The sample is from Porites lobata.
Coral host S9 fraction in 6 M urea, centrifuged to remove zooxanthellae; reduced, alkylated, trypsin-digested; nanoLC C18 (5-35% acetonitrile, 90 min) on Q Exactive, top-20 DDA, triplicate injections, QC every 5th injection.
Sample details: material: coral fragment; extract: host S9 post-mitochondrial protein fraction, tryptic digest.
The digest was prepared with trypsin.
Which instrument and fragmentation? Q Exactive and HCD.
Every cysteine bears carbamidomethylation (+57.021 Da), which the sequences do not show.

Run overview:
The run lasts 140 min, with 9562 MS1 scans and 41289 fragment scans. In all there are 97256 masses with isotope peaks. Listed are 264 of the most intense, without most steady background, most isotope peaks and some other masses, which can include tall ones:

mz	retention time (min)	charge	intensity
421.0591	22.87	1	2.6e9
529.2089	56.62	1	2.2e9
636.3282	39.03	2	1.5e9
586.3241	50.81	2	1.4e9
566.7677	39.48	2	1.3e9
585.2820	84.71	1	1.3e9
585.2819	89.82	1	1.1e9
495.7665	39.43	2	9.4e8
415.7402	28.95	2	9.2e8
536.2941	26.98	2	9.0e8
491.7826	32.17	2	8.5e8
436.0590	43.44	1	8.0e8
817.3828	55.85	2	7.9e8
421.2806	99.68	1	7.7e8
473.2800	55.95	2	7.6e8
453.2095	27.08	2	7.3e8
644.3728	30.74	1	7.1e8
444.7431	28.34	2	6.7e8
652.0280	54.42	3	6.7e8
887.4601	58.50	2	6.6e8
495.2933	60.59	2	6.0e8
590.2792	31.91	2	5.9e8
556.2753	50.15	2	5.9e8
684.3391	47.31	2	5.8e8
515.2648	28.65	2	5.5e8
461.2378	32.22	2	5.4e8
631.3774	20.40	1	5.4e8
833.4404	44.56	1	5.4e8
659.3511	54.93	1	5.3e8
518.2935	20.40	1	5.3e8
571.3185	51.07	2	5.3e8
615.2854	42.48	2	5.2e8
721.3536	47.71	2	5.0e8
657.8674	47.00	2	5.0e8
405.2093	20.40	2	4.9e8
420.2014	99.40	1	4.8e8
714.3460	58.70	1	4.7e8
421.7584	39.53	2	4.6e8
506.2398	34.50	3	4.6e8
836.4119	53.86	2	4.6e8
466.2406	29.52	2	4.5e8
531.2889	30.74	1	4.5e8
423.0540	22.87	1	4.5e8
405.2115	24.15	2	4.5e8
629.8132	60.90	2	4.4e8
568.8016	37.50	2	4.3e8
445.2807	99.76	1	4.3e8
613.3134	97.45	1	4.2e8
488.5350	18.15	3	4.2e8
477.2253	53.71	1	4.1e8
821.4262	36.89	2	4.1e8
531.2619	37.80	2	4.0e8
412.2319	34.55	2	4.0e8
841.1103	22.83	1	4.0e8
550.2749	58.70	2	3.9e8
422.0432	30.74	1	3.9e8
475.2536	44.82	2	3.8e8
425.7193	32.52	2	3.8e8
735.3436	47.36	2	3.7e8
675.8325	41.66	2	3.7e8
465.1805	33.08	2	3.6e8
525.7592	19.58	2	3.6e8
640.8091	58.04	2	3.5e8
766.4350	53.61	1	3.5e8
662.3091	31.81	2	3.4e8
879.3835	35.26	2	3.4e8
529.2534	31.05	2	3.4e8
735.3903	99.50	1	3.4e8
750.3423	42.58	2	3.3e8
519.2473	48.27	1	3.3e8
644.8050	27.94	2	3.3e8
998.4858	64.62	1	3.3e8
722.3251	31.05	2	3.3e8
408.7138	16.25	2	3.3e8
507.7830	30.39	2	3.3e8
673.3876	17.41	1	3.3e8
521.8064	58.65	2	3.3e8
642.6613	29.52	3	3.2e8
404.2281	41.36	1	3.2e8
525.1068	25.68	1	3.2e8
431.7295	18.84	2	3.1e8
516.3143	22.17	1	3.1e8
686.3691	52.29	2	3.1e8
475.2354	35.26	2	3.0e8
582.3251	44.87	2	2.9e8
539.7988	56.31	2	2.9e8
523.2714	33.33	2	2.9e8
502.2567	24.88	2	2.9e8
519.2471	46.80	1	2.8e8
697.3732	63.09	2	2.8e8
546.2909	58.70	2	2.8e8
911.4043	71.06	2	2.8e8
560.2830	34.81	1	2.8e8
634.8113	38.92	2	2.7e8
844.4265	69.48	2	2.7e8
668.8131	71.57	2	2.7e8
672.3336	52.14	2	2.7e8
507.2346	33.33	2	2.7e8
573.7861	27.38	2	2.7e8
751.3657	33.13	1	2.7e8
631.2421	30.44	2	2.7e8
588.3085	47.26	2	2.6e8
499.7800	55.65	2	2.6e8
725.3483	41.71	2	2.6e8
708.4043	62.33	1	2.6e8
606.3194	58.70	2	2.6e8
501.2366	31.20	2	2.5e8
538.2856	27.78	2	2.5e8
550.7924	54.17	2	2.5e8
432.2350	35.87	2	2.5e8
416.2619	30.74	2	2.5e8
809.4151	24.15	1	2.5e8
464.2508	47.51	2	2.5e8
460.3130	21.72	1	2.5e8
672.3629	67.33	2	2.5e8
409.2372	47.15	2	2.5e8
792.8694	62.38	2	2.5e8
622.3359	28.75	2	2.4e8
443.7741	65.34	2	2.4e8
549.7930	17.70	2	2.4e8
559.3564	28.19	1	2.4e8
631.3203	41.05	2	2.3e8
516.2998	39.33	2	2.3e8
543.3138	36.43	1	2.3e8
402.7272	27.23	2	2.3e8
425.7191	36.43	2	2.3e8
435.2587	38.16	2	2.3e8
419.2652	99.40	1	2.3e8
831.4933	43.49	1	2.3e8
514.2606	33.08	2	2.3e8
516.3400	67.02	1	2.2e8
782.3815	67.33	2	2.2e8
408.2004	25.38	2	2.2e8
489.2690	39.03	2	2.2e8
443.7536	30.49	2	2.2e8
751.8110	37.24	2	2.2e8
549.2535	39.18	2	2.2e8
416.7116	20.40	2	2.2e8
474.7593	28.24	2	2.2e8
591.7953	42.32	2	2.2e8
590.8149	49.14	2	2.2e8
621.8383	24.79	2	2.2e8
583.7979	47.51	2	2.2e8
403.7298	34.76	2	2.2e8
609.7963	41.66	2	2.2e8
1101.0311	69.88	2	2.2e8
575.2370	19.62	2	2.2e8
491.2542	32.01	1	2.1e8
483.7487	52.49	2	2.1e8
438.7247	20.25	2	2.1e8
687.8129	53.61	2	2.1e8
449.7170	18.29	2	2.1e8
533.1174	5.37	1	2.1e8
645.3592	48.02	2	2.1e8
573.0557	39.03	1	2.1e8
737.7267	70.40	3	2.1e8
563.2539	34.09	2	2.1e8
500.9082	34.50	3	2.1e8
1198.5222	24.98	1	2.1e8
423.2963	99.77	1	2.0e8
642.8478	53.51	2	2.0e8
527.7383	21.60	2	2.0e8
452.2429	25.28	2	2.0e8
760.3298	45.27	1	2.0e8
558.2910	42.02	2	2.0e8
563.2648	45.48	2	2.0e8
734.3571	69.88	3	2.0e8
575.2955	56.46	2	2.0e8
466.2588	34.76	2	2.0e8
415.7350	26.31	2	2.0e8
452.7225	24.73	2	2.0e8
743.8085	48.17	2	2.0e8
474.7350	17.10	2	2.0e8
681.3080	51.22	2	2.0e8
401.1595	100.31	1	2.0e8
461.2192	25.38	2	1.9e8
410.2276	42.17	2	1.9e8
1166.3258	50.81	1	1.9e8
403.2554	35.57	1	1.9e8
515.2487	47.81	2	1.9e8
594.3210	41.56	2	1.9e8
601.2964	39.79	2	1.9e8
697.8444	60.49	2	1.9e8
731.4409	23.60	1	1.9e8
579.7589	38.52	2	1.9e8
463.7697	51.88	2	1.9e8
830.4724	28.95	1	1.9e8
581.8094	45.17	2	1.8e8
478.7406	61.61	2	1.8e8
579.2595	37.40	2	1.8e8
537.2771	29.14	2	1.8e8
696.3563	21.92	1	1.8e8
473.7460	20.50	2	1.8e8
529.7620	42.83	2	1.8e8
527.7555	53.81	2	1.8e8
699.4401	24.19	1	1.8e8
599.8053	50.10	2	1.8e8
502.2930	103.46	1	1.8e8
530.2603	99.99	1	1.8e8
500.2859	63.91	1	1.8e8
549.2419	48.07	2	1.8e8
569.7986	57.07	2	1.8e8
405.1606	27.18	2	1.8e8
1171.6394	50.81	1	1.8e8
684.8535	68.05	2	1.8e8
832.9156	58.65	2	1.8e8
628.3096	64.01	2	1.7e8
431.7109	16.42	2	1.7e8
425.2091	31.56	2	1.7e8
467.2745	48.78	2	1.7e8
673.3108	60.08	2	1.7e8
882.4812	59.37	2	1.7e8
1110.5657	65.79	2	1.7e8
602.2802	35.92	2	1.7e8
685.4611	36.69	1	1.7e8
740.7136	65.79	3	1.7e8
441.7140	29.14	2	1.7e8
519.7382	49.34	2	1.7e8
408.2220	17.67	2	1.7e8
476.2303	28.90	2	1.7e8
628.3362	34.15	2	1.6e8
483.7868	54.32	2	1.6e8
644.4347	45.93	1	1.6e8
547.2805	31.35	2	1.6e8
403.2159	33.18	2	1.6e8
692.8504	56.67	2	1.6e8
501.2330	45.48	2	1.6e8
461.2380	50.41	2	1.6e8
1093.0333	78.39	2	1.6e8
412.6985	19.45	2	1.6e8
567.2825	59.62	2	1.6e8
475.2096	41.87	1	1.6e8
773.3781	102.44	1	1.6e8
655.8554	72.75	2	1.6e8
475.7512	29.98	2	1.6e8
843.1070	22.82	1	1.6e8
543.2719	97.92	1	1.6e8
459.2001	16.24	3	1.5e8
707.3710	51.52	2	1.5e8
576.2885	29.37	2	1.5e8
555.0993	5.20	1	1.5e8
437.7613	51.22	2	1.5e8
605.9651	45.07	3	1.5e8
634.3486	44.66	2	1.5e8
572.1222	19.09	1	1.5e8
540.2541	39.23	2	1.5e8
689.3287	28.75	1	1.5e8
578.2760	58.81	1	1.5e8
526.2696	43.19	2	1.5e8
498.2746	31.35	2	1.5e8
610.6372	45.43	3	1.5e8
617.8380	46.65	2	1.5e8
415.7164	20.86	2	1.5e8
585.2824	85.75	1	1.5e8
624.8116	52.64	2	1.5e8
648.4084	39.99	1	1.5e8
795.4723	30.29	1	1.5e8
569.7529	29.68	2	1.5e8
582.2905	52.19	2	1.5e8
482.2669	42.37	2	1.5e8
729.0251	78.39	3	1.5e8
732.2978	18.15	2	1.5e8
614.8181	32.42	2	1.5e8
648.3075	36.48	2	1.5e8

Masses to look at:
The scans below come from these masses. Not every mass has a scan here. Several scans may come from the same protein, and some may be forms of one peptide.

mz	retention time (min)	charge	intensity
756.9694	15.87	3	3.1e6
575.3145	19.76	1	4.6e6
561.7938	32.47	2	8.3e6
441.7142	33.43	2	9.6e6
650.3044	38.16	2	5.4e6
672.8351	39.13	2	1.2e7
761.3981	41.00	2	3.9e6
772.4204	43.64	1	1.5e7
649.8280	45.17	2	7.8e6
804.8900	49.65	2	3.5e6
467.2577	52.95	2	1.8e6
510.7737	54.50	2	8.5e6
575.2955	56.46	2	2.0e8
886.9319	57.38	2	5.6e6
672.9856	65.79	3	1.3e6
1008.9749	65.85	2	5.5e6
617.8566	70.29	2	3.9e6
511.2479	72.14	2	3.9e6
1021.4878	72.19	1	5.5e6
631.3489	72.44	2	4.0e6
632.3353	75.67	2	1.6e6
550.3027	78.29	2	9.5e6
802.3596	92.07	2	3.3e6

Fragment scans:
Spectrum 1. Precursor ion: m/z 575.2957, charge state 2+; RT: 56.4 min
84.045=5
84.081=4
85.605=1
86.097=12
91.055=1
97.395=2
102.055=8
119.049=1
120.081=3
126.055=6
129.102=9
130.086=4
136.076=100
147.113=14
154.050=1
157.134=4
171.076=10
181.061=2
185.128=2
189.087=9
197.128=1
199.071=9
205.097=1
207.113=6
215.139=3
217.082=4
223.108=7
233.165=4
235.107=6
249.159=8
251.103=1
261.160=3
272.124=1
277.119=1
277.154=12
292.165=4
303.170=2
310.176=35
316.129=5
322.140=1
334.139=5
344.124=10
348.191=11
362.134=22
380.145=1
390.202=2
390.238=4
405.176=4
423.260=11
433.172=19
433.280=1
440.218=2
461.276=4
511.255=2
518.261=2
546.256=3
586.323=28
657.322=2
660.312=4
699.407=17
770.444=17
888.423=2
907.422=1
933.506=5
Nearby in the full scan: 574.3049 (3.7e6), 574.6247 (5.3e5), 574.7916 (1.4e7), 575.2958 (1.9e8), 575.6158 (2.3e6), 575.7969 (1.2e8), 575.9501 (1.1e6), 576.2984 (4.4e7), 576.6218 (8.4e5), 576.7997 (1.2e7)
ID: ESYAIYIYK (confident, 99%)
Source protein: Histone H4 (PLOB_00004566, A0ABN8N9U6)
Fragment assignments: E-H2O immonium = 84.045 | K-NH3 immonium = 84.081 | L/I immonium = 86.097 | a1 = 102.055 | y1-H2O = 129.102 | y1-NH3 = 130.086 | Y immonium = 136.076 | y1 = 147.113 | int(AI-CO) = 157.134 | int(AI) = 185.128 | a2 = 189.087 | b2-H2O = 199.071 | int(YA-CO) = 207.113 | b2 = 217.082 | int(SY-CO) = 223.108 | int(YA) = 235.107 | int(IY-CO) = 249.159 | int(SY) = 251.103 | int(IY) = 277.154 | y2-H2O = 292.165 | y2 = 310.176 | int(SYA) = 322.140 | int(YAI) = 348.191 | b3-H2O = 362.134 | b3 = 380.145 | int(IYI) = 390.238 | y3 = 423.260 | b4-H2O = 433.172 | int(YIY) = 440.218 | int(AIYI) = 461.276 | int(YAIY) = 511.255 | b5-H2O = 546.256 | y4 = 586.323 | y5 = 699.407 | y6 = 770.444 | y7 = 933.506

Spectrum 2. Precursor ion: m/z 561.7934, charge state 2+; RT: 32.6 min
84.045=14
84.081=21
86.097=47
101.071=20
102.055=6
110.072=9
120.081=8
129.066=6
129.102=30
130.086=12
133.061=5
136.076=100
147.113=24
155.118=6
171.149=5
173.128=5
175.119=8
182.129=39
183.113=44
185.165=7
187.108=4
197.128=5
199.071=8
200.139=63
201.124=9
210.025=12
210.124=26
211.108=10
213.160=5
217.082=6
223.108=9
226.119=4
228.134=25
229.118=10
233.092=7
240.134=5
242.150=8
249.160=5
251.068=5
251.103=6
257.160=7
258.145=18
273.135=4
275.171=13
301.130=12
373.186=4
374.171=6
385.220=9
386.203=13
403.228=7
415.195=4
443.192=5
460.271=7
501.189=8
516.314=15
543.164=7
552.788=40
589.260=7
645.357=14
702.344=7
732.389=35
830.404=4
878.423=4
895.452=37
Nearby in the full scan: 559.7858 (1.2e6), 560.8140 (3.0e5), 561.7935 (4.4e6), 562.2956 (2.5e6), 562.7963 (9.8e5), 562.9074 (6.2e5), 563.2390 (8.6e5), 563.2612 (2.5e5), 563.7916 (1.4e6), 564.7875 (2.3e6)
ID: QVYSELQQK (confident, 99%)
Source protein: Uncharacterized protein (PLOB_00031829, A0ABN8NWW7)
Fragment assignments: E-H2O immonium = 84.045 | K-NH3 immonium = 84.081 | L/I immonium = 86.097 | a1 = 101.071 | E immonium = 102.055 | y1-H2O = 129.102 | y1-NH3 = 130.086 | Y immonium = 136.076 | y1 = 147.113 | int(SE-H2O) = 199.071 | a2 = 200.139 | b2-H2O = 210.124 | b2-NH3 = 211.108 | int(SE) = 217.082 | int(YS-CO) = 223.108 | b2 = 228.134 | int(YS-H2O) = 233.092 | int(LQ) = 242.150 | int(YS) = 251.103 | y2-H2O = 257.160 | y2-NH3 = 258.145 | y2 = 275.171 | b3-H2O = 373.186 | b3-NH3 = 374.171 | y3-H2O = 385.220 | y3-NH3 = 386.203 | y3 = 403.228 | y4 = 516.314 | p-H2O++ = 552.788 | b5-H2O = 589.260 | y5 = 645.357 | b6-H2O = 702.344 | y6 = 732.389 | b7-H2O = 830.404 | y7-NH3 = 878.423 | y7 = 895.452

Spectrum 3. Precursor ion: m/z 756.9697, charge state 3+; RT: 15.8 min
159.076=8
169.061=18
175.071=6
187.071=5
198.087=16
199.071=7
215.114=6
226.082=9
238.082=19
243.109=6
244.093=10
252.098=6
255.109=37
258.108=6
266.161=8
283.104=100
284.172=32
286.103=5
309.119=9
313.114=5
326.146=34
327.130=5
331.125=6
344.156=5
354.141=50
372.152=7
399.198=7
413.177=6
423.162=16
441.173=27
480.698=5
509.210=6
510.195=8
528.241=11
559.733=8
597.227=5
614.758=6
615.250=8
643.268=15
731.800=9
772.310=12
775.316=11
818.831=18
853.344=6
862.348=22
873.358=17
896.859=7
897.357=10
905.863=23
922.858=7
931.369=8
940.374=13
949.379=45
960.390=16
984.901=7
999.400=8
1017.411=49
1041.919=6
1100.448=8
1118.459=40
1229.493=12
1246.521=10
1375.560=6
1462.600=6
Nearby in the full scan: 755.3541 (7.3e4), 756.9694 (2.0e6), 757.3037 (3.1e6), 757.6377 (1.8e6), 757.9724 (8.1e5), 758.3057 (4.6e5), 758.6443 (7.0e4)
ID: EGGGASSSSSSEQTGSTEDEDHK (confident, 99%)
Source protein: Uncharacterized protein (PLOB_00031829, A0ABN8NWW7)
Fragment assignments: a2 = 159.076 | b2-H2O = 169.061 | int(SS) = 175.071 | b2 = 187.071 | b3-H2O = 226.082 | int(GGGA) = 243.109 | b3 = 244.093 | int(EQ) = 258.108 | y2-H2O = 266.161 | b4-H2O = 283.104 | y2 = 284.172 | a5 = 344.156 | b5-H2O = 354.141 | b5 = 372.152 | y3 = 399.198 | b6-H2O = 441.173 | y8++ = 480.698 | y9++ = 509.210 | y4 = 528.241 | y10++ = 559.733 | y11-H2O++ = 614.758 | y11-NH3++ = 615.250 | y5 = 643.268 | y13++ = 731.800 | y6 = 772.310 | y14++ = 775.316 | y15++ = 818.831 | y16-H2O++ = 853.344 | y16++ = 862.348 | y7 = 873.358 | y17-H2O++ = 896.859 | y17-NH3++ = 897.357 | y17++ = 905.863 | y18-H2O++ = 940.374 | y18++ = 949.379 | y8 = 960.390 | y19++ = 984.901 | y9-H2O = 999.400 | y9 = 1017.411 | y21++ = 1041.919 | y10-H2O = 1100.448 | y10 = 1118.459 | y11-NH3 = 1229.493 | y11 = 1246.521 | y12 = 1375.560 | y13 = 1462.600

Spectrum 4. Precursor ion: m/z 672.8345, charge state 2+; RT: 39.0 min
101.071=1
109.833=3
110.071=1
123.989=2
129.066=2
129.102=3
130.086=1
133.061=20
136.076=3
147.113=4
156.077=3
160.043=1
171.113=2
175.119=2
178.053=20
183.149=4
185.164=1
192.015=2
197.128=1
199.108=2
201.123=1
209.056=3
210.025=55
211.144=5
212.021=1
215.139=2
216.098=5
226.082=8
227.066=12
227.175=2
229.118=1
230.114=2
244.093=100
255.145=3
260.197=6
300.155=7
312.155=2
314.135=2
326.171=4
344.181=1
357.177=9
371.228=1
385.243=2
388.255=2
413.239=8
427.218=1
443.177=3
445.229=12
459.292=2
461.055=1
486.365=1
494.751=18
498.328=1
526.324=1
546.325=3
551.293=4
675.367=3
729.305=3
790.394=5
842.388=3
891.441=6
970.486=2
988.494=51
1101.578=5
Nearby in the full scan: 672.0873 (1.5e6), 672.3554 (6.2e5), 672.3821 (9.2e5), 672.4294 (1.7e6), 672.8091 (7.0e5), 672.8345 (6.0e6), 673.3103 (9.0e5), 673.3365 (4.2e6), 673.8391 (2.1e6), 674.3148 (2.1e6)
ID: DQLPTDESAQLK (confident, 99%)
Source protein: Uncharacterized protein (PLOB_00031829, A0ABN8NWW7)
Fragment assignments: Q immonium = 101.071 | y1-H2O = 129.102 | y1-NH3 = 130.086 | y1 = 147.113 | int(PT-CO) = 171.113 | int(LP-CO) = 183.149 | int(PT) = 199.108 | int(LP) = 211.144 | a2 = 216.098 | b2-H2O = 226.082 | b2-NH3 = 227.066 | b2 = 244.093 | y2 = 260.197 | int(PTD) = 314.135 | b3 = 357.177 | y3-NH3 = 371.228 | y3 = 388.255 | int(LPTD) = 427.218 | int(PTDE) = 443.177 | y4 = 459.292 | y9++ = 494.751 | y5 = 546.325 | y10++ = 551.293 | y6 = 675.367 | y7 = 790.394 | y8 = 891.441 | y9-H2O = 970.486 | y9 = 988.494 | y10 = 1101.578

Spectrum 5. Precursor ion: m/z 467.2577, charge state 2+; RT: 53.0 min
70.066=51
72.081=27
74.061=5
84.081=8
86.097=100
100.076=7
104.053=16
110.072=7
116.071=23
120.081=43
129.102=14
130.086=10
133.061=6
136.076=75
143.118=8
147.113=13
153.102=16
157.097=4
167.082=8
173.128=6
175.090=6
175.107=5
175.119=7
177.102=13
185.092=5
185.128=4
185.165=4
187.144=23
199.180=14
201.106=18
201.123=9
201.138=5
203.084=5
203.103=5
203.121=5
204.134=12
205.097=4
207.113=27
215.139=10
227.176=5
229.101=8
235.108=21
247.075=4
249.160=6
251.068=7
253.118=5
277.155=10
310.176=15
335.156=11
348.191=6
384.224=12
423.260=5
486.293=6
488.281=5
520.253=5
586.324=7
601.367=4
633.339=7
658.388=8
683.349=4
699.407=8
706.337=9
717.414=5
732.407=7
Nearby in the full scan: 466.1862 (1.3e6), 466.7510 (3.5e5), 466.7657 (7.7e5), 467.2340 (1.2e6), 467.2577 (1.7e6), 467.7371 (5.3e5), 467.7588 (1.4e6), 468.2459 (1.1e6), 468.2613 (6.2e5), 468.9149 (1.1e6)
Relative to scan 1, the neutral mass is about 216.08 Da lighter. Shared peaks include scan 1's y1, y2, y3, y4 and y5.
ID: YAIYIYK (leaning, 75%)
Source protein: Histone H4 (PLOB_00004566, A0ABN8N9U6), if the peptide is right
Fragment assignments: K-NH3 immonium = 84.081 | L/I immonium = 86.097 | y1-H2O = 129.102 | y1-NH3 = 130.086 | Y immonium = 136.076 | y1 = 147.113 | a2 = 207.113 | b2 = 235.108 | y2 = 310.176 | b3 = 348.191 | y3 = 423.260 | y4 = 586.324 | y5 = 699.407

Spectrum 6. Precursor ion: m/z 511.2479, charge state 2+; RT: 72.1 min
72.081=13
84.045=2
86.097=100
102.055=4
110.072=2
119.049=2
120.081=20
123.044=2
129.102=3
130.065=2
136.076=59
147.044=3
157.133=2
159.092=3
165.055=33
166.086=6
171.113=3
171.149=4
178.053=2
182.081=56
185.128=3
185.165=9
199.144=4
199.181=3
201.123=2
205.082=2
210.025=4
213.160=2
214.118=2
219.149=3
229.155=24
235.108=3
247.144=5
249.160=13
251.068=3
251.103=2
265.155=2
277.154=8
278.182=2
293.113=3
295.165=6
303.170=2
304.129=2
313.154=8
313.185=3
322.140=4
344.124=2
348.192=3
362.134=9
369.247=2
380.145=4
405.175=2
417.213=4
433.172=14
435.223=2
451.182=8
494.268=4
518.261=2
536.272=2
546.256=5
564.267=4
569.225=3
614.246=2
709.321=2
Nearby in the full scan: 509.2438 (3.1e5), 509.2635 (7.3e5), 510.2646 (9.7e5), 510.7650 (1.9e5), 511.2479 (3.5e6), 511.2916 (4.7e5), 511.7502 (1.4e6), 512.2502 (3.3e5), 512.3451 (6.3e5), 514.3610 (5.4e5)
Relative to scan 1, this peptide measures about 128.10 Da lighter. Recurring here: scan 1's b3. Shifted by that mass: that scan's y2 to 182.081 (y1 here), y3 to 295.165 (y2 here).
ID: ESYAIYIY (confident, 98%)
Source protein: Histone H4 (PLOB_00004566, A0ABN8N9U6)
Fragment assignments: E-H2O immonium = 84.045 | L/I immonium = 86.097 | a1 = 102.055 | Y immonium = 136.076 | int(AI-CO) = 157.133 | y1 = 182.081 | int(AI) = 185.128 | int(YA) = 235.108 | int(SY) = 251.103 | y2-H2O = 277.154 | y2 = 295.165 | int(SYA-H2O) = 304.129 | int(SYA) = 322.140 | int(YAI) = 348.192 | b3-H2O = 362.134 | b3 = 380.145 | b4-H2O = 433.172 | int(SYAI) = 435.223 | b4 = 451.182 | a5 = 536.272 | b5-H2O = 546.256 | b5 = 564.267 | b6-H2O = 709.321

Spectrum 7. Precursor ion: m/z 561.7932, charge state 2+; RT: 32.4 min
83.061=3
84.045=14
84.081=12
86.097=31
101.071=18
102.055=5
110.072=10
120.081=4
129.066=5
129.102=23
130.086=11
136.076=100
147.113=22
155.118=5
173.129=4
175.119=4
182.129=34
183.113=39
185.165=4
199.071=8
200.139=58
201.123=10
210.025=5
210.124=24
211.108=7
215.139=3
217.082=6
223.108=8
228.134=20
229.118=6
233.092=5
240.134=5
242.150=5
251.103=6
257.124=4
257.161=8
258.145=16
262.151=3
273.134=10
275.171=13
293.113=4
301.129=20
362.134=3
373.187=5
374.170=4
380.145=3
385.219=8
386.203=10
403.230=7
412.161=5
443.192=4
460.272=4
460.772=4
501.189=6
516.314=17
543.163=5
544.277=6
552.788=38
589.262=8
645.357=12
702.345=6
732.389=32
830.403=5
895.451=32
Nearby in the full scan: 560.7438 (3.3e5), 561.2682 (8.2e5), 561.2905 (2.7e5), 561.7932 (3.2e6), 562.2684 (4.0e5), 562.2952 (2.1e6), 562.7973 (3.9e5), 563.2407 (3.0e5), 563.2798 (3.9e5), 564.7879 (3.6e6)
Same precursor as scan 2 and at about the same time. Recurring here: that scan's b2, y1, y2, y3, y4, y5, y6 and y7.
ID: QVYSELQQK (confident, 99%)
Source protein: Uncharacterized protein (PLOB_00031829, A0ABN8NWW7)
Fragment assignments: E-H2O immonium = 84.045 | K-NH3 immonium = 84.081 | L/I immonium = 86.097 | a1 = 101.071 | E immonium = 102.055 | y1-H2O = 129.102 | y1-NH3 = 130.086 | Y immonium = 136.076 | y1 = 147.113 | int(SE-H2O) = 199.071 | a2 = 200.139 | b2-H2O = 210.124 | b2-NH3 = 211.108 | int(SE) = 217.082 | int(YS-CO) = 223.108 | b2 = 228.134 | int(YS-H2O) = 233.092 | int(LQ) = 242.150 | int(YS) = 251.103 | int(QQ) = 257.124 | y2-H2O = 257.161 | y2-NH3 = 258.145 | y2 = 275.171 | int(YSE-H2O) = 362.134 | b3-H2O = 373.187 | b3-NH3 = 374.170 | int(YSE) = 380.145 | y3-H2O = 385.219 | y3-NH3 = 386.203 | y3 = 403.230 | y4 = 516.314 | p-H2O++ = 552.788 | b5-H2O = 589.262 | y5 = 645.357 | b6-H2O = 702.345 | y6 = 732.389 | b7-H2O = 830.403 | y7 = 895.451

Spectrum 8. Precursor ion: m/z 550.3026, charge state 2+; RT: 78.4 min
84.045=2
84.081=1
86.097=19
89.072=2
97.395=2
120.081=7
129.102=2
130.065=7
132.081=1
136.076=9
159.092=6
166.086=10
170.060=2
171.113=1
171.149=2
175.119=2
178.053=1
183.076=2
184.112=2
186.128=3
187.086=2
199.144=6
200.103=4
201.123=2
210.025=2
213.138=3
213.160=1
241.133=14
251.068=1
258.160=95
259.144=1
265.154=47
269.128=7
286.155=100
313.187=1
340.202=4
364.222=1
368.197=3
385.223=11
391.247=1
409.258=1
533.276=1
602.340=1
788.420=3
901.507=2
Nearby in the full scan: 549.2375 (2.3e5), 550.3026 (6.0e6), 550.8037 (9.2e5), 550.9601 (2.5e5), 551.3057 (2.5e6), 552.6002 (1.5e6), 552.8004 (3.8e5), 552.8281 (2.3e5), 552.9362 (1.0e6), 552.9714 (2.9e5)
ID: unknown

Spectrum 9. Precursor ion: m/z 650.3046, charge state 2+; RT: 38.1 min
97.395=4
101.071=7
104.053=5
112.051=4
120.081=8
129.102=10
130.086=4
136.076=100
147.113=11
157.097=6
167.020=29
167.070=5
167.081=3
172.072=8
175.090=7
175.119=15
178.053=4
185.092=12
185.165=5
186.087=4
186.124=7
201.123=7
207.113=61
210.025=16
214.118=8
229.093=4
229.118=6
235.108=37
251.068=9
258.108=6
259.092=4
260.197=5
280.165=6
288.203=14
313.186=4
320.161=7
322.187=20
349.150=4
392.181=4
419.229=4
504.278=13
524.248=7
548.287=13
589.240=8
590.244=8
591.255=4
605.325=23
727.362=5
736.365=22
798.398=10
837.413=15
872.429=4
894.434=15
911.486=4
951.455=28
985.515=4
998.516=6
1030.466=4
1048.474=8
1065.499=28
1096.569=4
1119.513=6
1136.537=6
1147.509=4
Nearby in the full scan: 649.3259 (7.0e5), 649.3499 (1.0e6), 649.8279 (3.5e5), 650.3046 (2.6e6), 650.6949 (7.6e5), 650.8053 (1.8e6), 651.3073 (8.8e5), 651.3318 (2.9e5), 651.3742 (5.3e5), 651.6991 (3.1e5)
ID: YANGGTMTSELR (confident, 99%)
Source protein: Succinate dehydrogenase [ubiquinone] flavoprotein subunit, mitochondrial (PLOB_00007652, A0ABN8QKJ4)
Fragment assignments: M immonium = 104.053 | Y immonium = 136.076 | int(NG) = 172.072 | y1 = 175.119 | int(AN) = 186.087 | a2 = 207.113 | int(NGG) = 229.093 | b2 = 235.108 | y2 = 288.203 | b3 = 349.150 | y4 = 504.278 | y10-H2O++ = 524.248 | y5 = 605.325 | y6 = 736.365 | y7 = 837.413 | y8 = 894.434 | y9 = 951.455 | y10-NH3 = 1048.474 | y10 = 1065.499 | y11-NH3 = 1119.513 | y11 = 1136.537

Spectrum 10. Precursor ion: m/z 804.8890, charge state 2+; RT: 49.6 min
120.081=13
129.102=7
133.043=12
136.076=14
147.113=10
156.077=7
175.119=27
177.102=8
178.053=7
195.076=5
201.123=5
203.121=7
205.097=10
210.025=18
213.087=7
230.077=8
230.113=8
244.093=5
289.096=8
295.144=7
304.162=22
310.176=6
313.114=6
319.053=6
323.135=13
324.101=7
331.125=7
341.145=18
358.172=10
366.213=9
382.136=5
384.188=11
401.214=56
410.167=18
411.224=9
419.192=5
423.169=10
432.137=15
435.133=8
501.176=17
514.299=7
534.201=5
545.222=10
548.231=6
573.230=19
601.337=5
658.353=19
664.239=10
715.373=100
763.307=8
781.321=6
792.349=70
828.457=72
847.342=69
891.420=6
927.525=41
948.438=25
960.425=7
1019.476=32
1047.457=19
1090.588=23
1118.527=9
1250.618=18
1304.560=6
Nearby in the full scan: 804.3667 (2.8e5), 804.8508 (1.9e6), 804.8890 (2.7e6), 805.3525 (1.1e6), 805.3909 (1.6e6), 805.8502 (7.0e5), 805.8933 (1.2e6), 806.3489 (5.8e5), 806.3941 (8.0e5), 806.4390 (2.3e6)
ID: ETQCYVIGGSIPER (confident, 99%)
Source protein: omega-amidase (PLOB_00015654, A0ABN8R9P7)
Fragment assignments: C(cam) immonium = 133.043 | Y immonium = 136.076 | y1 = 175.119 | int(SI) = 201.123 | b2-H2O = 213.087 | int(TQ) = 230.113 | int(QC) = 289.096 | y2 = 304.162 | int(CY) = 324.101 | b3-H2O = 341.145 | y3-NH3 = 384.188 | y3 = 401.214 | int(CYV) = 423.169 | b4-H2O = 501.176 | y4 = 514.299 | y6 = 658.353 | b5-H2O = 664.239 | y7 = 715.373 | b6-H2O = 763.307 | b6 = 781.321 | y8 = 828.457 | y9 = 927.525 | y10 = 1090.588 | y11 = 1250.618

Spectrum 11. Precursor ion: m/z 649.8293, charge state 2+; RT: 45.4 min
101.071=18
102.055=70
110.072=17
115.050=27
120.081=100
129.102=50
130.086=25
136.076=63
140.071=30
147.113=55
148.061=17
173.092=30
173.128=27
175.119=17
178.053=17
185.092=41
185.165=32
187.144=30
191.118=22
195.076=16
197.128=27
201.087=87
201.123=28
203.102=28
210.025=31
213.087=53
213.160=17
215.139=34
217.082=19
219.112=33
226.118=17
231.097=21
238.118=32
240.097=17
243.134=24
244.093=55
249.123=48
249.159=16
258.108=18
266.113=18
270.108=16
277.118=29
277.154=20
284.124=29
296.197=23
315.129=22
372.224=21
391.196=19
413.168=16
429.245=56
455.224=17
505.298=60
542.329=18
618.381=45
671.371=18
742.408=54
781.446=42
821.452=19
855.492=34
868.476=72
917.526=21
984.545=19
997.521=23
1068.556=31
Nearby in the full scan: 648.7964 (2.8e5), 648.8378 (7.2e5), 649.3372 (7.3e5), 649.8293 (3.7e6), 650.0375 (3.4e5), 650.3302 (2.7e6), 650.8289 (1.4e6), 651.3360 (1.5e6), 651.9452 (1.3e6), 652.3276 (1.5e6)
ID: ETAESYLGTTVK (confident, 99%)
Source protein: Uncharacterized protein (PLOB_00031829, A0ABN8NWW7)
Fragment assignments: a1 = 102.055 | y1-H2O = 129.102 | y1-NH3 = 130.086 | Y immonium = 136.076 | y1 = 147.113 | a2 = 203.102 | b2-H2O = 213.087 | b2 = 231.097 | b3-H2O = 284.124 | b4-H2O = 413.168 | y5 = 505.298 | y6 = 618.381 | y7 = 781.446 | y8 = 868.476 | y9 = 997.521 | y10 = 1068.556

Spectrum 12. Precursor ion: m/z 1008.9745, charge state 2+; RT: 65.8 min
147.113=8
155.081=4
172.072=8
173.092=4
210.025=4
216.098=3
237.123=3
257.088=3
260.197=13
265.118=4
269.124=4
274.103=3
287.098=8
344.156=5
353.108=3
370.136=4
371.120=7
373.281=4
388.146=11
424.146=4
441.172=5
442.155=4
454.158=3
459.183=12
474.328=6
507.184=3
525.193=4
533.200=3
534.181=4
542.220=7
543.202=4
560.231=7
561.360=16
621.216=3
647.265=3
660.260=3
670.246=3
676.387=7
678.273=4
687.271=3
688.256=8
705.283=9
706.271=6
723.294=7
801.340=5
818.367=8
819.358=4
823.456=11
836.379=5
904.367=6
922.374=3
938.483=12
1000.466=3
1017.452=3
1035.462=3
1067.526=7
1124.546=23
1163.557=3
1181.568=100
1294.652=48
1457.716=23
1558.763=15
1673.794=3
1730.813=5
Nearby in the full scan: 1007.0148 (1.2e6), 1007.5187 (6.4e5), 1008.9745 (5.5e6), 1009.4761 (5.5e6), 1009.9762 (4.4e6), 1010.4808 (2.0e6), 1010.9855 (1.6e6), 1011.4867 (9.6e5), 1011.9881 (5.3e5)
ID: ATNGDTYLGGEDFDSTILK (confident, 99%)
Source protein: Uncharacterized protein (PLOB_00031829, A0ABN8NWW7)
Fragment assignments: y1 = 147.113 | b2-H2O = 155.081 | int(NG) = 172.072 | b2 = 173.092 | int(TN) = 216.098 | int(TY-CO) = 237.123 | y2 = 260.197 | int(TY) = 265.118 | b3-H2O = 269.124 | int(GDT) = 274.103 | int(NGD) = 287.098 | b4 = 344.156 | y3 = 373.281 | int(TNGD) = 388.146 | b5-H2O = 441.172 | b5-NH3 = 442.155 | b5 = 459.183 | y4 = 474.328 | b6-H2O = 542.220 | b6-NH3 = 543.202 | b6 = 560.231 | y5 = 561.360 | y6 = 676.387 | b7-H2O = 705.283 | b7-NH3 = 706.271 | b7 = 723.294 | b8-H2O = 818.367 | b8-NH3 = 819.358 | y7 = 823.456 | b8 = 836.379 | y8 = 938.483 | p-NH3++ = 1000.466 | y9 = 1067.526 | y10 = 1124.546 | y11-H2O = 1163.557 | y11 = 1181.568 | y12 = 1294.652 | y13 = 1457.716 | y14 = 1558.763 | y15 = 1673.794 | y16 = 1730.813

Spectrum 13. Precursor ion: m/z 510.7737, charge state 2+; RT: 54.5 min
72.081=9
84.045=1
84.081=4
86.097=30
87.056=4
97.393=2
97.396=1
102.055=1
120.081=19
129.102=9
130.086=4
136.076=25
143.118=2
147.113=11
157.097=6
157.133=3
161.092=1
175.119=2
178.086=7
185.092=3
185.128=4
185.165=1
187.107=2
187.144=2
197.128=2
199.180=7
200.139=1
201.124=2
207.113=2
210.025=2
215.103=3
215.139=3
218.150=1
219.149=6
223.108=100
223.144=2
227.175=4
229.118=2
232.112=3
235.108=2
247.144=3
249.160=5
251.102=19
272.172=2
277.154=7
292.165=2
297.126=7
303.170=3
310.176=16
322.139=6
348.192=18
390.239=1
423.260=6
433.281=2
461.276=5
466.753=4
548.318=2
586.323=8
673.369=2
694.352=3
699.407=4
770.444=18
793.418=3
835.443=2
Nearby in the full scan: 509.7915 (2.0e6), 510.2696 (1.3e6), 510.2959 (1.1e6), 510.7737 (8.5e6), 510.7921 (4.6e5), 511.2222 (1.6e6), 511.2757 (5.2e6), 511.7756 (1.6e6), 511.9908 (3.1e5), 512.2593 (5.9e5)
Against scan 1, the neutral mass is about 129.04 Da lighter. Recurring here: scan 1's y1, y2, y3, y4, y5 and y6. Moved by the same mass: scan 1's b3 to 251.102 (b2 here).
ID: SYAIYIYK (confident, 99%)
Source protein: Histone H4 (PLOB_00004566, A0ABN8N9U6)
Fragment assignments: K-NH3 immonium = 84.081 | L/I immonium = 86.097 | y1-H2O = 129.102 | y1-NH3 = 130.086 | Y immonium = 136.076 | y1 = 147.113 | int(AI-CO) = 157.133 | int(AI) = 185.128 | int(YA-CO) = 207.113 | a2 = 223.108 | int(YA) = 235.108 | int(IY-CO) = 249.160 | b2 = 251.102 | int(IY) = 277.154 | y2-H2O = 292.165 | y2 = 310.176 | b3 = 322.139 | int(YAI) = 348.192 | int(IYI) = 390.239 | y3 = 423.260 | int(AIYI) = 461.276 | y4 = 586.323 | y5 = 699.407 | y6 = 770.444

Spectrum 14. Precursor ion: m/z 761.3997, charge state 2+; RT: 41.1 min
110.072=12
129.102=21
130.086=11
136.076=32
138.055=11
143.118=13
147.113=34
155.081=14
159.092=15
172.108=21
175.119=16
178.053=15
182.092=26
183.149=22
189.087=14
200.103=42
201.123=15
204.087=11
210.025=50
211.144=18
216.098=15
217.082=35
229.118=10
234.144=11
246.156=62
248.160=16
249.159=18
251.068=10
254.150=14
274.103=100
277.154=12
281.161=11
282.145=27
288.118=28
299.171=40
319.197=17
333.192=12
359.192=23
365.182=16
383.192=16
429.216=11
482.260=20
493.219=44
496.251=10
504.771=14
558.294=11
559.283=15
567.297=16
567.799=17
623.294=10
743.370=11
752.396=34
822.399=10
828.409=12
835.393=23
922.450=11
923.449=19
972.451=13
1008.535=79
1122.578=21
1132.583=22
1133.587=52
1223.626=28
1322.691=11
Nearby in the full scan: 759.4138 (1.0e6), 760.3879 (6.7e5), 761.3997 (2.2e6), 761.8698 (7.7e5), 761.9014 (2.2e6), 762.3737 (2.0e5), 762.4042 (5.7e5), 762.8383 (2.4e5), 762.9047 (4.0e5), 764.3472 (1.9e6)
ID: QAVTNPTNTLYATK (confident, 99%)
Source protein: Uncharacterized protein (PLOB_00031829, A0ABN8NWW7)
Fragment assignments: y1-H2O = 129.102 | y1-NH3 = 130.086 | Y immonium = 136.076 | y1 = 147.113 | a2 = 172.108 | b2-H2O = 182.092 | b2 = 200.103 | y2 = 248.160 | b3-H2O = 281.161 | b3-NH3 = 282.145 | b3 = 299.171 | y3 = 319.197 | b4-NH3 = 383.192 | y4 = 482.260 | b5-H2O = 496.251 | y9++ = 504.771 | p-H2O++ = 752.396 | y9 = 1008.535 | y10 = 1122.578 | y11 = 1223.626 | y12 = 1322.691

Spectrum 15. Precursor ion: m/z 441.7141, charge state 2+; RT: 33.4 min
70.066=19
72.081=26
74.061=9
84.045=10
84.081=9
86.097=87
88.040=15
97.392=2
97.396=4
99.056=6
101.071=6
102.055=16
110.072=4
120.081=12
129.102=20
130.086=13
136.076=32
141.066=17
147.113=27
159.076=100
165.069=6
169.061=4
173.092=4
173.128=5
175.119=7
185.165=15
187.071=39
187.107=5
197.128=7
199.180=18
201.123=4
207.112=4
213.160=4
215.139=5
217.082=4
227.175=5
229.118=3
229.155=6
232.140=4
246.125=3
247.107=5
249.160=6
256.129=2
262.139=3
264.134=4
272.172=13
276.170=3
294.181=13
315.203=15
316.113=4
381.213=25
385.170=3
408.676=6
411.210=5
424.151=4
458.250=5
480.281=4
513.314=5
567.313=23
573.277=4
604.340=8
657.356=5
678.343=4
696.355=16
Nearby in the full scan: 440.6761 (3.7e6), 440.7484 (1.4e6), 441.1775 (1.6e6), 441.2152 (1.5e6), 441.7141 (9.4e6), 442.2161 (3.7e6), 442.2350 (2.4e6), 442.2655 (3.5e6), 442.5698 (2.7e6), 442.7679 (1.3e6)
ID: DAESVSFK (confident, 99%)
Source protein: Uncharacterized protein (PLOB_00031829, A0ABN8NWW7)
Fragment assignments: V immonium = 72.081 | E-H2O immonium = 84.045 | K-NH3 immonium = 84.081 | a1 = 88.040 | E immonium = 102.055 | F immonium = 120.081 | y1-H2O = 129.102 | y1-NH3 = 130.086 | y1 = 147.113 | a2 = 159.076 | b2-H2O = 169.061 | b2 = 187.071 | int(SV) = 187.107 | int(ES) = 217.082 | y2-H2O = 276.170 | y2 = 294.181 | b3 = 316.113 | y3 = 381.213 | y4 = 480.281 | y5 = 567.313 | y6-H2O = 678.343 | y6 = 696.355

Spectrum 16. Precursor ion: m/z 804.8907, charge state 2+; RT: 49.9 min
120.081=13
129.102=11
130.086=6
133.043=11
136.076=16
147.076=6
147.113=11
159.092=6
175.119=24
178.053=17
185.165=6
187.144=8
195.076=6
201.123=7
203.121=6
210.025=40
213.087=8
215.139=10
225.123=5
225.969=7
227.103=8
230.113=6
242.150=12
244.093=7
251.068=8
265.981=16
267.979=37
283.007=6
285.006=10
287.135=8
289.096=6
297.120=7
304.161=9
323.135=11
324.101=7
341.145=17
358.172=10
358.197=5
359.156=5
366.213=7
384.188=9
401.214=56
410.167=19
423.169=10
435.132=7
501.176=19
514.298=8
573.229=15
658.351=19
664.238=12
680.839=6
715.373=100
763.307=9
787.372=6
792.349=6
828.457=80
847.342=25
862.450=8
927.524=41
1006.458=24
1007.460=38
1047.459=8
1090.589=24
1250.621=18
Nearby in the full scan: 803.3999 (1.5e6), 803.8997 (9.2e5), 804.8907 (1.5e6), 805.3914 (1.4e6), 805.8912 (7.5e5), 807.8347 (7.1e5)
The same precursor as scan 10 and at about the same time. Recurring here: scan 10's y3, y4, y6, y7, y8, y9, y10 and y11.
ID: ETQCYVIGGSIPER (confident, 99%)
Source protein: omega-amidase (PLOB_00015654, A0ABN8R9P7)
Fragment assignments: C(cam) immonium = 133.043 | Y immonium = 136.076 | y1 = 175.119 | int(SI) = 201.123 | b2-H2O = 213.087 | int(PE) = 227.103 | int(TQ) = 230.113 | y2-NH3 = 287.135 | int(QC) = 289.096 | y2 = 304.161 | int(CY) = 324.101 | b3-H2O = 341.145 | b3 = 359.156 | y3-NH3 = 384.188 | y3 = 401.214 | int(CYV) = 423.169 | b4-H2O = 501.176 | y4 = 514.298 | y6 = 658.351 | b5-H2O = 664.238 | y12-H2O++ = 680.839 | y7 = 715.373 | b6-H2O = 763.307 | y8 = 828.457 | y9 = 927.524 | y10 = 1090.589 | y11 = 1250.621

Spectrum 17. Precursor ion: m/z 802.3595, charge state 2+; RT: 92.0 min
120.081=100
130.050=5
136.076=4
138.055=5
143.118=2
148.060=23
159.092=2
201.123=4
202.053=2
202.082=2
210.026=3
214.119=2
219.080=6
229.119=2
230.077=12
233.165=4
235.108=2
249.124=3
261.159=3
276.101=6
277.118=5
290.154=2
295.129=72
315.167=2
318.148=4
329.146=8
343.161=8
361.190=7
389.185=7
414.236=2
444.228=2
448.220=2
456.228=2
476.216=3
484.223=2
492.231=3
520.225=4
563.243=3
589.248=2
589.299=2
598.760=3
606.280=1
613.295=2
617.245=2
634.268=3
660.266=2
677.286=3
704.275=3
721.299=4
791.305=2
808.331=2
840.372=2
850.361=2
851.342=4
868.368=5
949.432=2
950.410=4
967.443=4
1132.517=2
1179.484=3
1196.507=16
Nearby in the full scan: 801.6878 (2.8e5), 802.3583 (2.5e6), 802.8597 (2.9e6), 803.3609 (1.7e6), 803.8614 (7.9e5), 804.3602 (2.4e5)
ID: AM(ox)GIMNSFVNDIFE (confident, 99%)
Source protein: Histone H4 (PLOB_00004566, A0ABN8N9U6)
Fragment assignments: F immonium = 120.081 | y1-H2O = 130.050 | y1 = 148.060 | int(DI-CO) = 201.123 | int(NS) = 202.082 | int(VN) = 214.119 | b2 = 219.080 | int(DI) = 229.119 | int(ND) = 230.077 | int(IF-CO) = 233.165 | int(SF) = 235.108 | int(IF) = 261.159 | b3 = 276.101 | y2-H2O = 277.118 | y2 = 295.129 | int(M(ox)GI) = 318.148 | int(VND) = 329.146 | int(NDI) = 343.161 | a4 = 361.190 | b4 = 389.185 | int(NSFV) = 448.220 | b5-CH4SO = 456.228 | int(FVND) = 476.216 | a5 = 492.231 | b5 = 520.225 | b6-NH3 = 617.245 | b6 = 634.268 | b7-NH3 = 704.275 | b7 = 721.299 | a8 = 840.372 | b8-H2O = 850.361 | b8-NH3 = 851.342 | b8 = 868.368 | b9-H2O = 949.432 | b9-NH3 = 950.410 | b9 = 967.443 | b11-NH3 = 1179.484 | b11 = 1196.507

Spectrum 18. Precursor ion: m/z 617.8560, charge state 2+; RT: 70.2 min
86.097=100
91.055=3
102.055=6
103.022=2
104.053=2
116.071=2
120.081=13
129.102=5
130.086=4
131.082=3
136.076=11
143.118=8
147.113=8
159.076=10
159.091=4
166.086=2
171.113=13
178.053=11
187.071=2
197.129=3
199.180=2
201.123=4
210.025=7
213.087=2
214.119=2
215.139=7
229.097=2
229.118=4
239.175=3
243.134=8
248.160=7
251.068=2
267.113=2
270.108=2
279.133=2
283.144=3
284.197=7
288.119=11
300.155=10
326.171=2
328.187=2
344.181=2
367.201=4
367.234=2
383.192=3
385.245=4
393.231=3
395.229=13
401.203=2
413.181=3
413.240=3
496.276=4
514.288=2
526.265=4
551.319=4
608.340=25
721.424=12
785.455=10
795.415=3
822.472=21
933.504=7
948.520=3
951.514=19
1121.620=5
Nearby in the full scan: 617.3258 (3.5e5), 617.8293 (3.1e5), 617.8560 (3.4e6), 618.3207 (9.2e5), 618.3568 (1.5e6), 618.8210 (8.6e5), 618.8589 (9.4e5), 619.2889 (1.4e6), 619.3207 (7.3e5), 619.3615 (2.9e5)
ID: LGIETLGGVFTK (confident, 99%)
Source protein: Uncharacterized protein (PLOB_00031829, A0ABN8NWW7)
Fragment assignments: L/I immonium = 86.097 | E immonium = 102.055 | F immonium = 120.081 | y1-H2O = 129.102 | y1-NH3 = 130.086 | a2 = 143.118 | y1 = 147.113 | b2 = 171.113 | int(TL-H2O) = 197.129 | int(GGV) = 214.119 | int(TL) = 215.139 | int(IE) = 243.134 | y2 = 248.160 | b3 = 284.197 | int(GIE) = 300.155 | int(IET-H2O) = 326.171 | int(IET) = 344.181 | a4 = 385.245 | y3 = 395.229 | int(GIET) = 401.203 | b4 = 413.240 | b5-H2O = 496.276 | b5 = 514.288 | y5 = 551.319 | y6 = 608.340 | y7 = 721.424 | y8 = 822.472 | y9-H2O = 933.504 | y9 = 951.514 | y11 = 1121.620

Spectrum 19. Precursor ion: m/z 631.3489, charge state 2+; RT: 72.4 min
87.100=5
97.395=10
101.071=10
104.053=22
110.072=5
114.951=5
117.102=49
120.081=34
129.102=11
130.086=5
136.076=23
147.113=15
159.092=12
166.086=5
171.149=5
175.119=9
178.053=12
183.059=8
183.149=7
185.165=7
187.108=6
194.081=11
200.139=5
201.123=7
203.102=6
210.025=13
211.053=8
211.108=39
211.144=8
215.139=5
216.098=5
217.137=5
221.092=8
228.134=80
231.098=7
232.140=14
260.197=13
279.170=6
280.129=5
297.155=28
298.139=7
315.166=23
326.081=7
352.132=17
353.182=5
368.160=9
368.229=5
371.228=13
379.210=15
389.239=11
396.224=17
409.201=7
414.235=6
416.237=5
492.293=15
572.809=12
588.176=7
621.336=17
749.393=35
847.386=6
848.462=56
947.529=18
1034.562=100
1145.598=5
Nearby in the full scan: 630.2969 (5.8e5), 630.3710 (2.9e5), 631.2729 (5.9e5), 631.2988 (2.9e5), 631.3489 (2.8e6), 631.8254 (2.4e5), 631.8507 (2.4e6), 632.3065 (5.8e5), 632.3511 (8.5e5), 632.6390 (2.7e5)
ID: VQSVVQEIFGR (confident, 99%)
Source protein: Uncharacterized protein (PLOB_00031829, A0ABN8NWW7)
Fragment assignments: Q immonium = 101.071 | F immonium = 120.081 | y1 = 175.119 | int(SV) = 187.108 | a2 = 200.139 | b2-NH3 = 211.108 | int(QS) = 216.098 | b2 = 228.134 | y2 = 232.140 | b3-H2O = 297.155 | b3-NH3 = 298.139 | b3 = 315.166 | y3 = 379.210 | b4-H2O = 396.224 | b4 = 414.235 | y4 = 492.293 | y10-H2O++ = 572.809 | y5 = 621.336 | y6 = 749.393 | y7 = 848.462 | y8 = 947.529 | y9 = 1034.562 | y10-NH3 = 1145.598

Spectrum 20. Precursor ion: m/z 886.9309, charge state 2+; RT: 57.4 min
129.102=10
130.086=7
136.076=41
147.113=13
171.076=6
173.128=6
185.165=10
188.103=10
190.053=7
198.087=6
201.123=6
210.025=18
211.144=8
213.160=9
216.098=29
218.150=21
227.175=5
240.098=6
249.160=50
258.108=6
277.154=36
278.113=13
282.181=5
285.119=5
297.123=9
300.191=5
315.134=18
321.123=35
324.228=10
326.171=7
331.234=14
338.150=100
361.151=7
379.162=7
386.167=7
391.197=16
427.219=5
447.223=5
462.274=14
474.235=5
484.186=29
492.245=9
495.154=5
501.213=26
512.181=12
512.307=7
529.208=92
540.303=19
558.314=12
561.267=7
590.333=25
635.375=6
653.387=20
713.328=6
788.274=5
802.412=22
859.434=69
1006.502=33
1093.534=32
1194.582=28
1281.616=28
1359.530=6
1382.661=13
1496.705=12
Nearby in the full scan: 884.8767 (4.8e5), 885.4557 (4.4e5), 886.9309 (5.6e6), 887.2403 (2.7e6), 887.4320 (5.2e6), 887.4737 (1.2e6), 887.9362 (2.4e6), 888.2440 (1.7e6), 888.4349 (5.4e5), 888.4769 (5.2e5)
ID: LYNTSTSFGPDGAMLAK (confident, 99%)
Source protein: omega-amidase (PLOB_00015654, A0ABN8R9P7)
Fragment assignments: y1-H2O = 129.102 | y1-NH3 = 130.086 | Y immonium = 136.076 | y1 = 147.113 | int(NT-CO) = 188.103 | int(NT-H2O) = 198.087 | y2-NH3 = 201.123 | int(NT) = 216.098 | y2 = 218.150 | a2 = 249.160 | b2 = 277.154 | int(YN) = 278.113 | y3 = 331.234 | int(YNT-H2O) = 361.151 | int(YNT) = 379.162 | b3 = 391.197 | y4 = 462.274 | b4-H2O = 474.235 | b4 = 492.245 | b5-H2O = 561.267 | y6 = 590.333 | y8 = 802.412 | y9 = 859.434 | y10 = 1006.502 | y11 = 1093.534 | y12 = 1194.582 | y13 = 1281.616 | y14 = 1382.661 | y15 = 1496.705

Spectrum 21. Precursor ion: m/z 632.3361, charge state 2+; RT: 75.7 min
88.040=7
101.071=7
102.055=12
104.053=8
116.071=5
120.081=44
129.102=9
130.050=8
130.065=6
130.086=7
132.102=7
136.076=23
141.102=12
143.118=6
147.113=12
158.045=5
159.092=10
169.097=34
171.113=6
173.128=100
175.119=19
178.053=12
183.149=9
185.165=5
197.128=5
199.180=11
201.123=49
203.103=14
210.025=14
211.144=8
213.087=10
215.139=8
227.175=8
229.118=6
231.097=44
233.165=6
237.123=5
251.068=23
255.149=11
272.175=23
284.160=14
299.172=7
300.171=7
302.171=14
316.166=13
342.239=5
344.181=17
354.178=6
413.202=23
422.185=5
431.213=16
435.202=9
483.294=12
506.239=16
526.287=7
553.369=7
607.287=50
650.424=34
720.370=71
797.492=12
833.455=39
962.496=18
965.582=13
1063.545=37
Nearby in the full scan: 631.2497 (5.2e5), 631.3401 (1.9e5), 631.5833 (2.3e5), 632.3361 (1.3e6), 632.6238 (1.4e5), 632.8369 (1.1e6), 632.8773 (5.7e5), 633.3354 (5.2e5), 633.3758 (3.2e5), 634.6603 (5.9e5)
ID: SITEIITAMER (confident, 99%)
Source protein: NAD(P)-binding domain-containing protein (PLOB_00048565, A0ABN8PV33)
Fragment assignments: E immonium = 102.055 | M immonium = 104.053 | a2 = 173.128 | y1 = 175.119 | int(IT-H2O) = 197.128 | int(II-CO) = 199.180 | b2 = 201.123 | int(TE-CO) = 203.103 | int(TE-H2O) = 213.087 | int(IT) = 215.139 | int(II) = 227.175 | int(TE) = 231.097 | b3-H2O = 284.160 | b3 = 302.171 | int(ITE) = 344.181 | b4-H2O = 413.202 | b4 = 431.213 | y3 = 435.202 | y4 = 506.239 | b5-H2O = 526.287 | y5 = 607.287 | y6 = 720.370 | y7 = 833.455 | y8 = 962.496 | y9 = 1063.545

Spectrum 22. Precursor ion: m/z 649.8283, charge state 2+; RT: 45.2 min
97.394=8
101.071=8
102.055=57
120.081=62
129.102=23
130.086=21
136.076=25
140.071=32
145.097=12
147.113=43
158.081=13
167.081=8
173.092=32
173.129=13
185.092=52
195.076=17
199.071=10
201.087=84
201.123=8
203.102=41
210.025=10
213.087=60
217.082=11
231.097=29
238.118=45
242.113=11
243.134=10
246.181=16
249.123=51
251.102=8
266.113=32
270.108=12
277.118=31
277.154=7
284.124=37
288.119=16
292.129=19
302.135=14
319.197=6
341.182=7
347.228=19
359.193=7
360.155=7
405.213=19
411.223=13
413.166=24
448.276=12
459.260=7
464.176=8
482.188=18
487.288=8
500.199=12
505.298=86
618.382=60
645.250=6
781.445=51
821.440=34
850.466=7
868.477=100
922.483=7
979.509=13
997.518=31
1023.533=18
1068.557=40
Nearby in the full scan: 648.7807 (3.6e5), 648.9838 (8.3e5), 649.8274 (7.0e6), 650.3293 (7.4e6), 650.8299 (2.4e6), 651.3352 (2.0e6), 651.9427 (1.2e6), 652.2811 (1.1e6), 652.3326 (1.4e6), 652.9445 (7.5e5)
The same precursor as scan 11 and at about the same time. The peaks in common include scan 11's b2, y1, y5, y6, y7, y8, y9 and y10.
ID: ETAESYLGTTVK (confident, 99%)
Source protein: Uncharacterized protein (PLOB_00031829, A0ABN8NWW7)
Fragment assignments: a1 = 102.055 | y1-H2O = 129.102 | y1-NH3 = 130.086 | Y immonium = 136.076 | int(TA-CO) = 145.097 | y1 = 147.113 | int(TA) = 173.092 | int(TV-CO) = 173.129 | int(ES-H2O) = 199.071 | int(AE) = 201.087 | int(TV) = 201.123 | a2 = 203.102 | b2-H2O = 213.087 | int(ES) = 217.082 | b2 = 231.097 | y2 = 246.181 | int(SY) = 251.102 | int(AES-H2O) = 270.108 | int(YL) = 277.154 | b3-H2O = 284.124 | int(AES) = 288.119 | b3 = 302.135 | y3 = 347.228 | int(GTTV) = 359.193 | b4-H2O = 413.166 | y4 = 448.276 | y5-H2O = 487.288 | b5-H2O = 500.199 | y5 = 505.298 | y6 = 618.382 | y7 = 781.445 | y8-H2O = 850.466 | y8 = 868.477 | y9-H2O = 979.509 | y9 = 997.518 | y10 = 1068.557

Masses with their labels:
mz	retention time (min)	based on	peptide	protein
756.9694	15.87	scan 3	EGGGASSSSSSEQTGSTEDEDHK	Uncharacterized protein (A0ABN8NWW7)
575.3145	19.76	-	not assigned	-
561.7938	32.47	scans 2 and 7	QVYSELQQK	Uncharacterized protein (A0ABN8NWW7)
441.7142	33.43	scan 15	DAESVSFK	Uncharacterized protein (A0ABN8NWW7)
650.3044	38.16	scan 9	YANGGTMTSELR	Succinate dehydrogenase [ubiquinone] flavoprotein subunit, mitochondrial (A0ABN8QKJ4)
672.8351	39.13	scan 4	DQLPTDESAQLK	Uncharacterized protein (A0ABN8NWW7)
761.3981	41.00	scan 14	QAVTNPTNTLYATK	Uncharacterized protein (A0ABN8NWW7)
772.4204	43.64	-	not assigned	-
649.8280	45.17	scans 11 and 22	ETAESYLGTTVK	Uncharacterized protein (A0ABN8NWW7)
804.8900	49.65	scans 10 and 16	ETQCYVIGGSIPER	omega-amidase (A0ABN8R9P7)
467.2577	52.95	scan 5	YAIYIYK (uncertain)	Histone H4 (A0ABN8N9U6), if the peptide is right
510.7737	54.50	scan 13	SYAIYIYK	Histone H4 (A0ABN8N9U6)
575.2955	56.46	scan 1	ESYAIYIYK	Histone H4 (A0ABN8N9U6)
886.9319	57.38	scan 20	LYNTSTSFGPDGAMLAK	omega-amidase (A0ABN8R9P7)
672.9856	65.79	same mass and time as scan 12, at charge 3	ATNGDTYLGGEDFDSTILK	Uncharacterized protein (A0ABN8NWW7)
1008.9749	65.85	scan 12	ATNGDTYLGGEDFDSTILK	Uncharacterized protein (A0ABN8NWW7)
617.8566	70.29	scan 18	LGIETLGGVFTK	Uncharacterized protein (A0ABN8NWW7)
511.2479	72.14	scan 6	ESYAIYIY	Histone H4 (A0ABN8N9U6)
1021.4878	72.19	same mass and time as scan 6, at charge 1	ESYAIYIY	Histone H4 (A0ABN8N9U6)
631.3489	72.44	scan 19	VQSVVQEIFGR	Uncharacterized protein (A0ABN8NWW7)
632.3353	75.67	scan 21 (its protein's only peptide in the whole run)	SITEIITAMER	NAD(P)-binding domain-containing protein (A0ABN8PV33) (rests on one peptide)
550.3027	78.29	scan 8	not assigned	-
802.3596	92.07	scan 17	AM(ox)GIMNSFVNDIFE	Histone H4 (A0ABN8N9U6)

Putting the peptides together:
- Scans 1, 6, 13 and 17: 4 peptides of Histone H4 (PLOB_00004566, A0ABN8N9U6). These scans cover residues 354-362 and 377-390 of its 444 residues. Scan 5 may belong here too.
- Scans 2, 3, 4, 7, 11, 12, 14, 15, 18, 19 and 22: 9 peptides of Uncharacterized protein (PLOB_00031829, A0ABN8NWW7). These scans cover residues 115-128, 143-150, 183-194, 273-291, 402-412, 452-463, 608-619, 642-650 and 667-689 of its 694 residues.
- Scans 10, 16 and 20: 2 peptides of omega-amidase (PLOB_00015654, A0ABN8R9P7). These scans cover residues 77-90 and 95-111 of its 278 residues.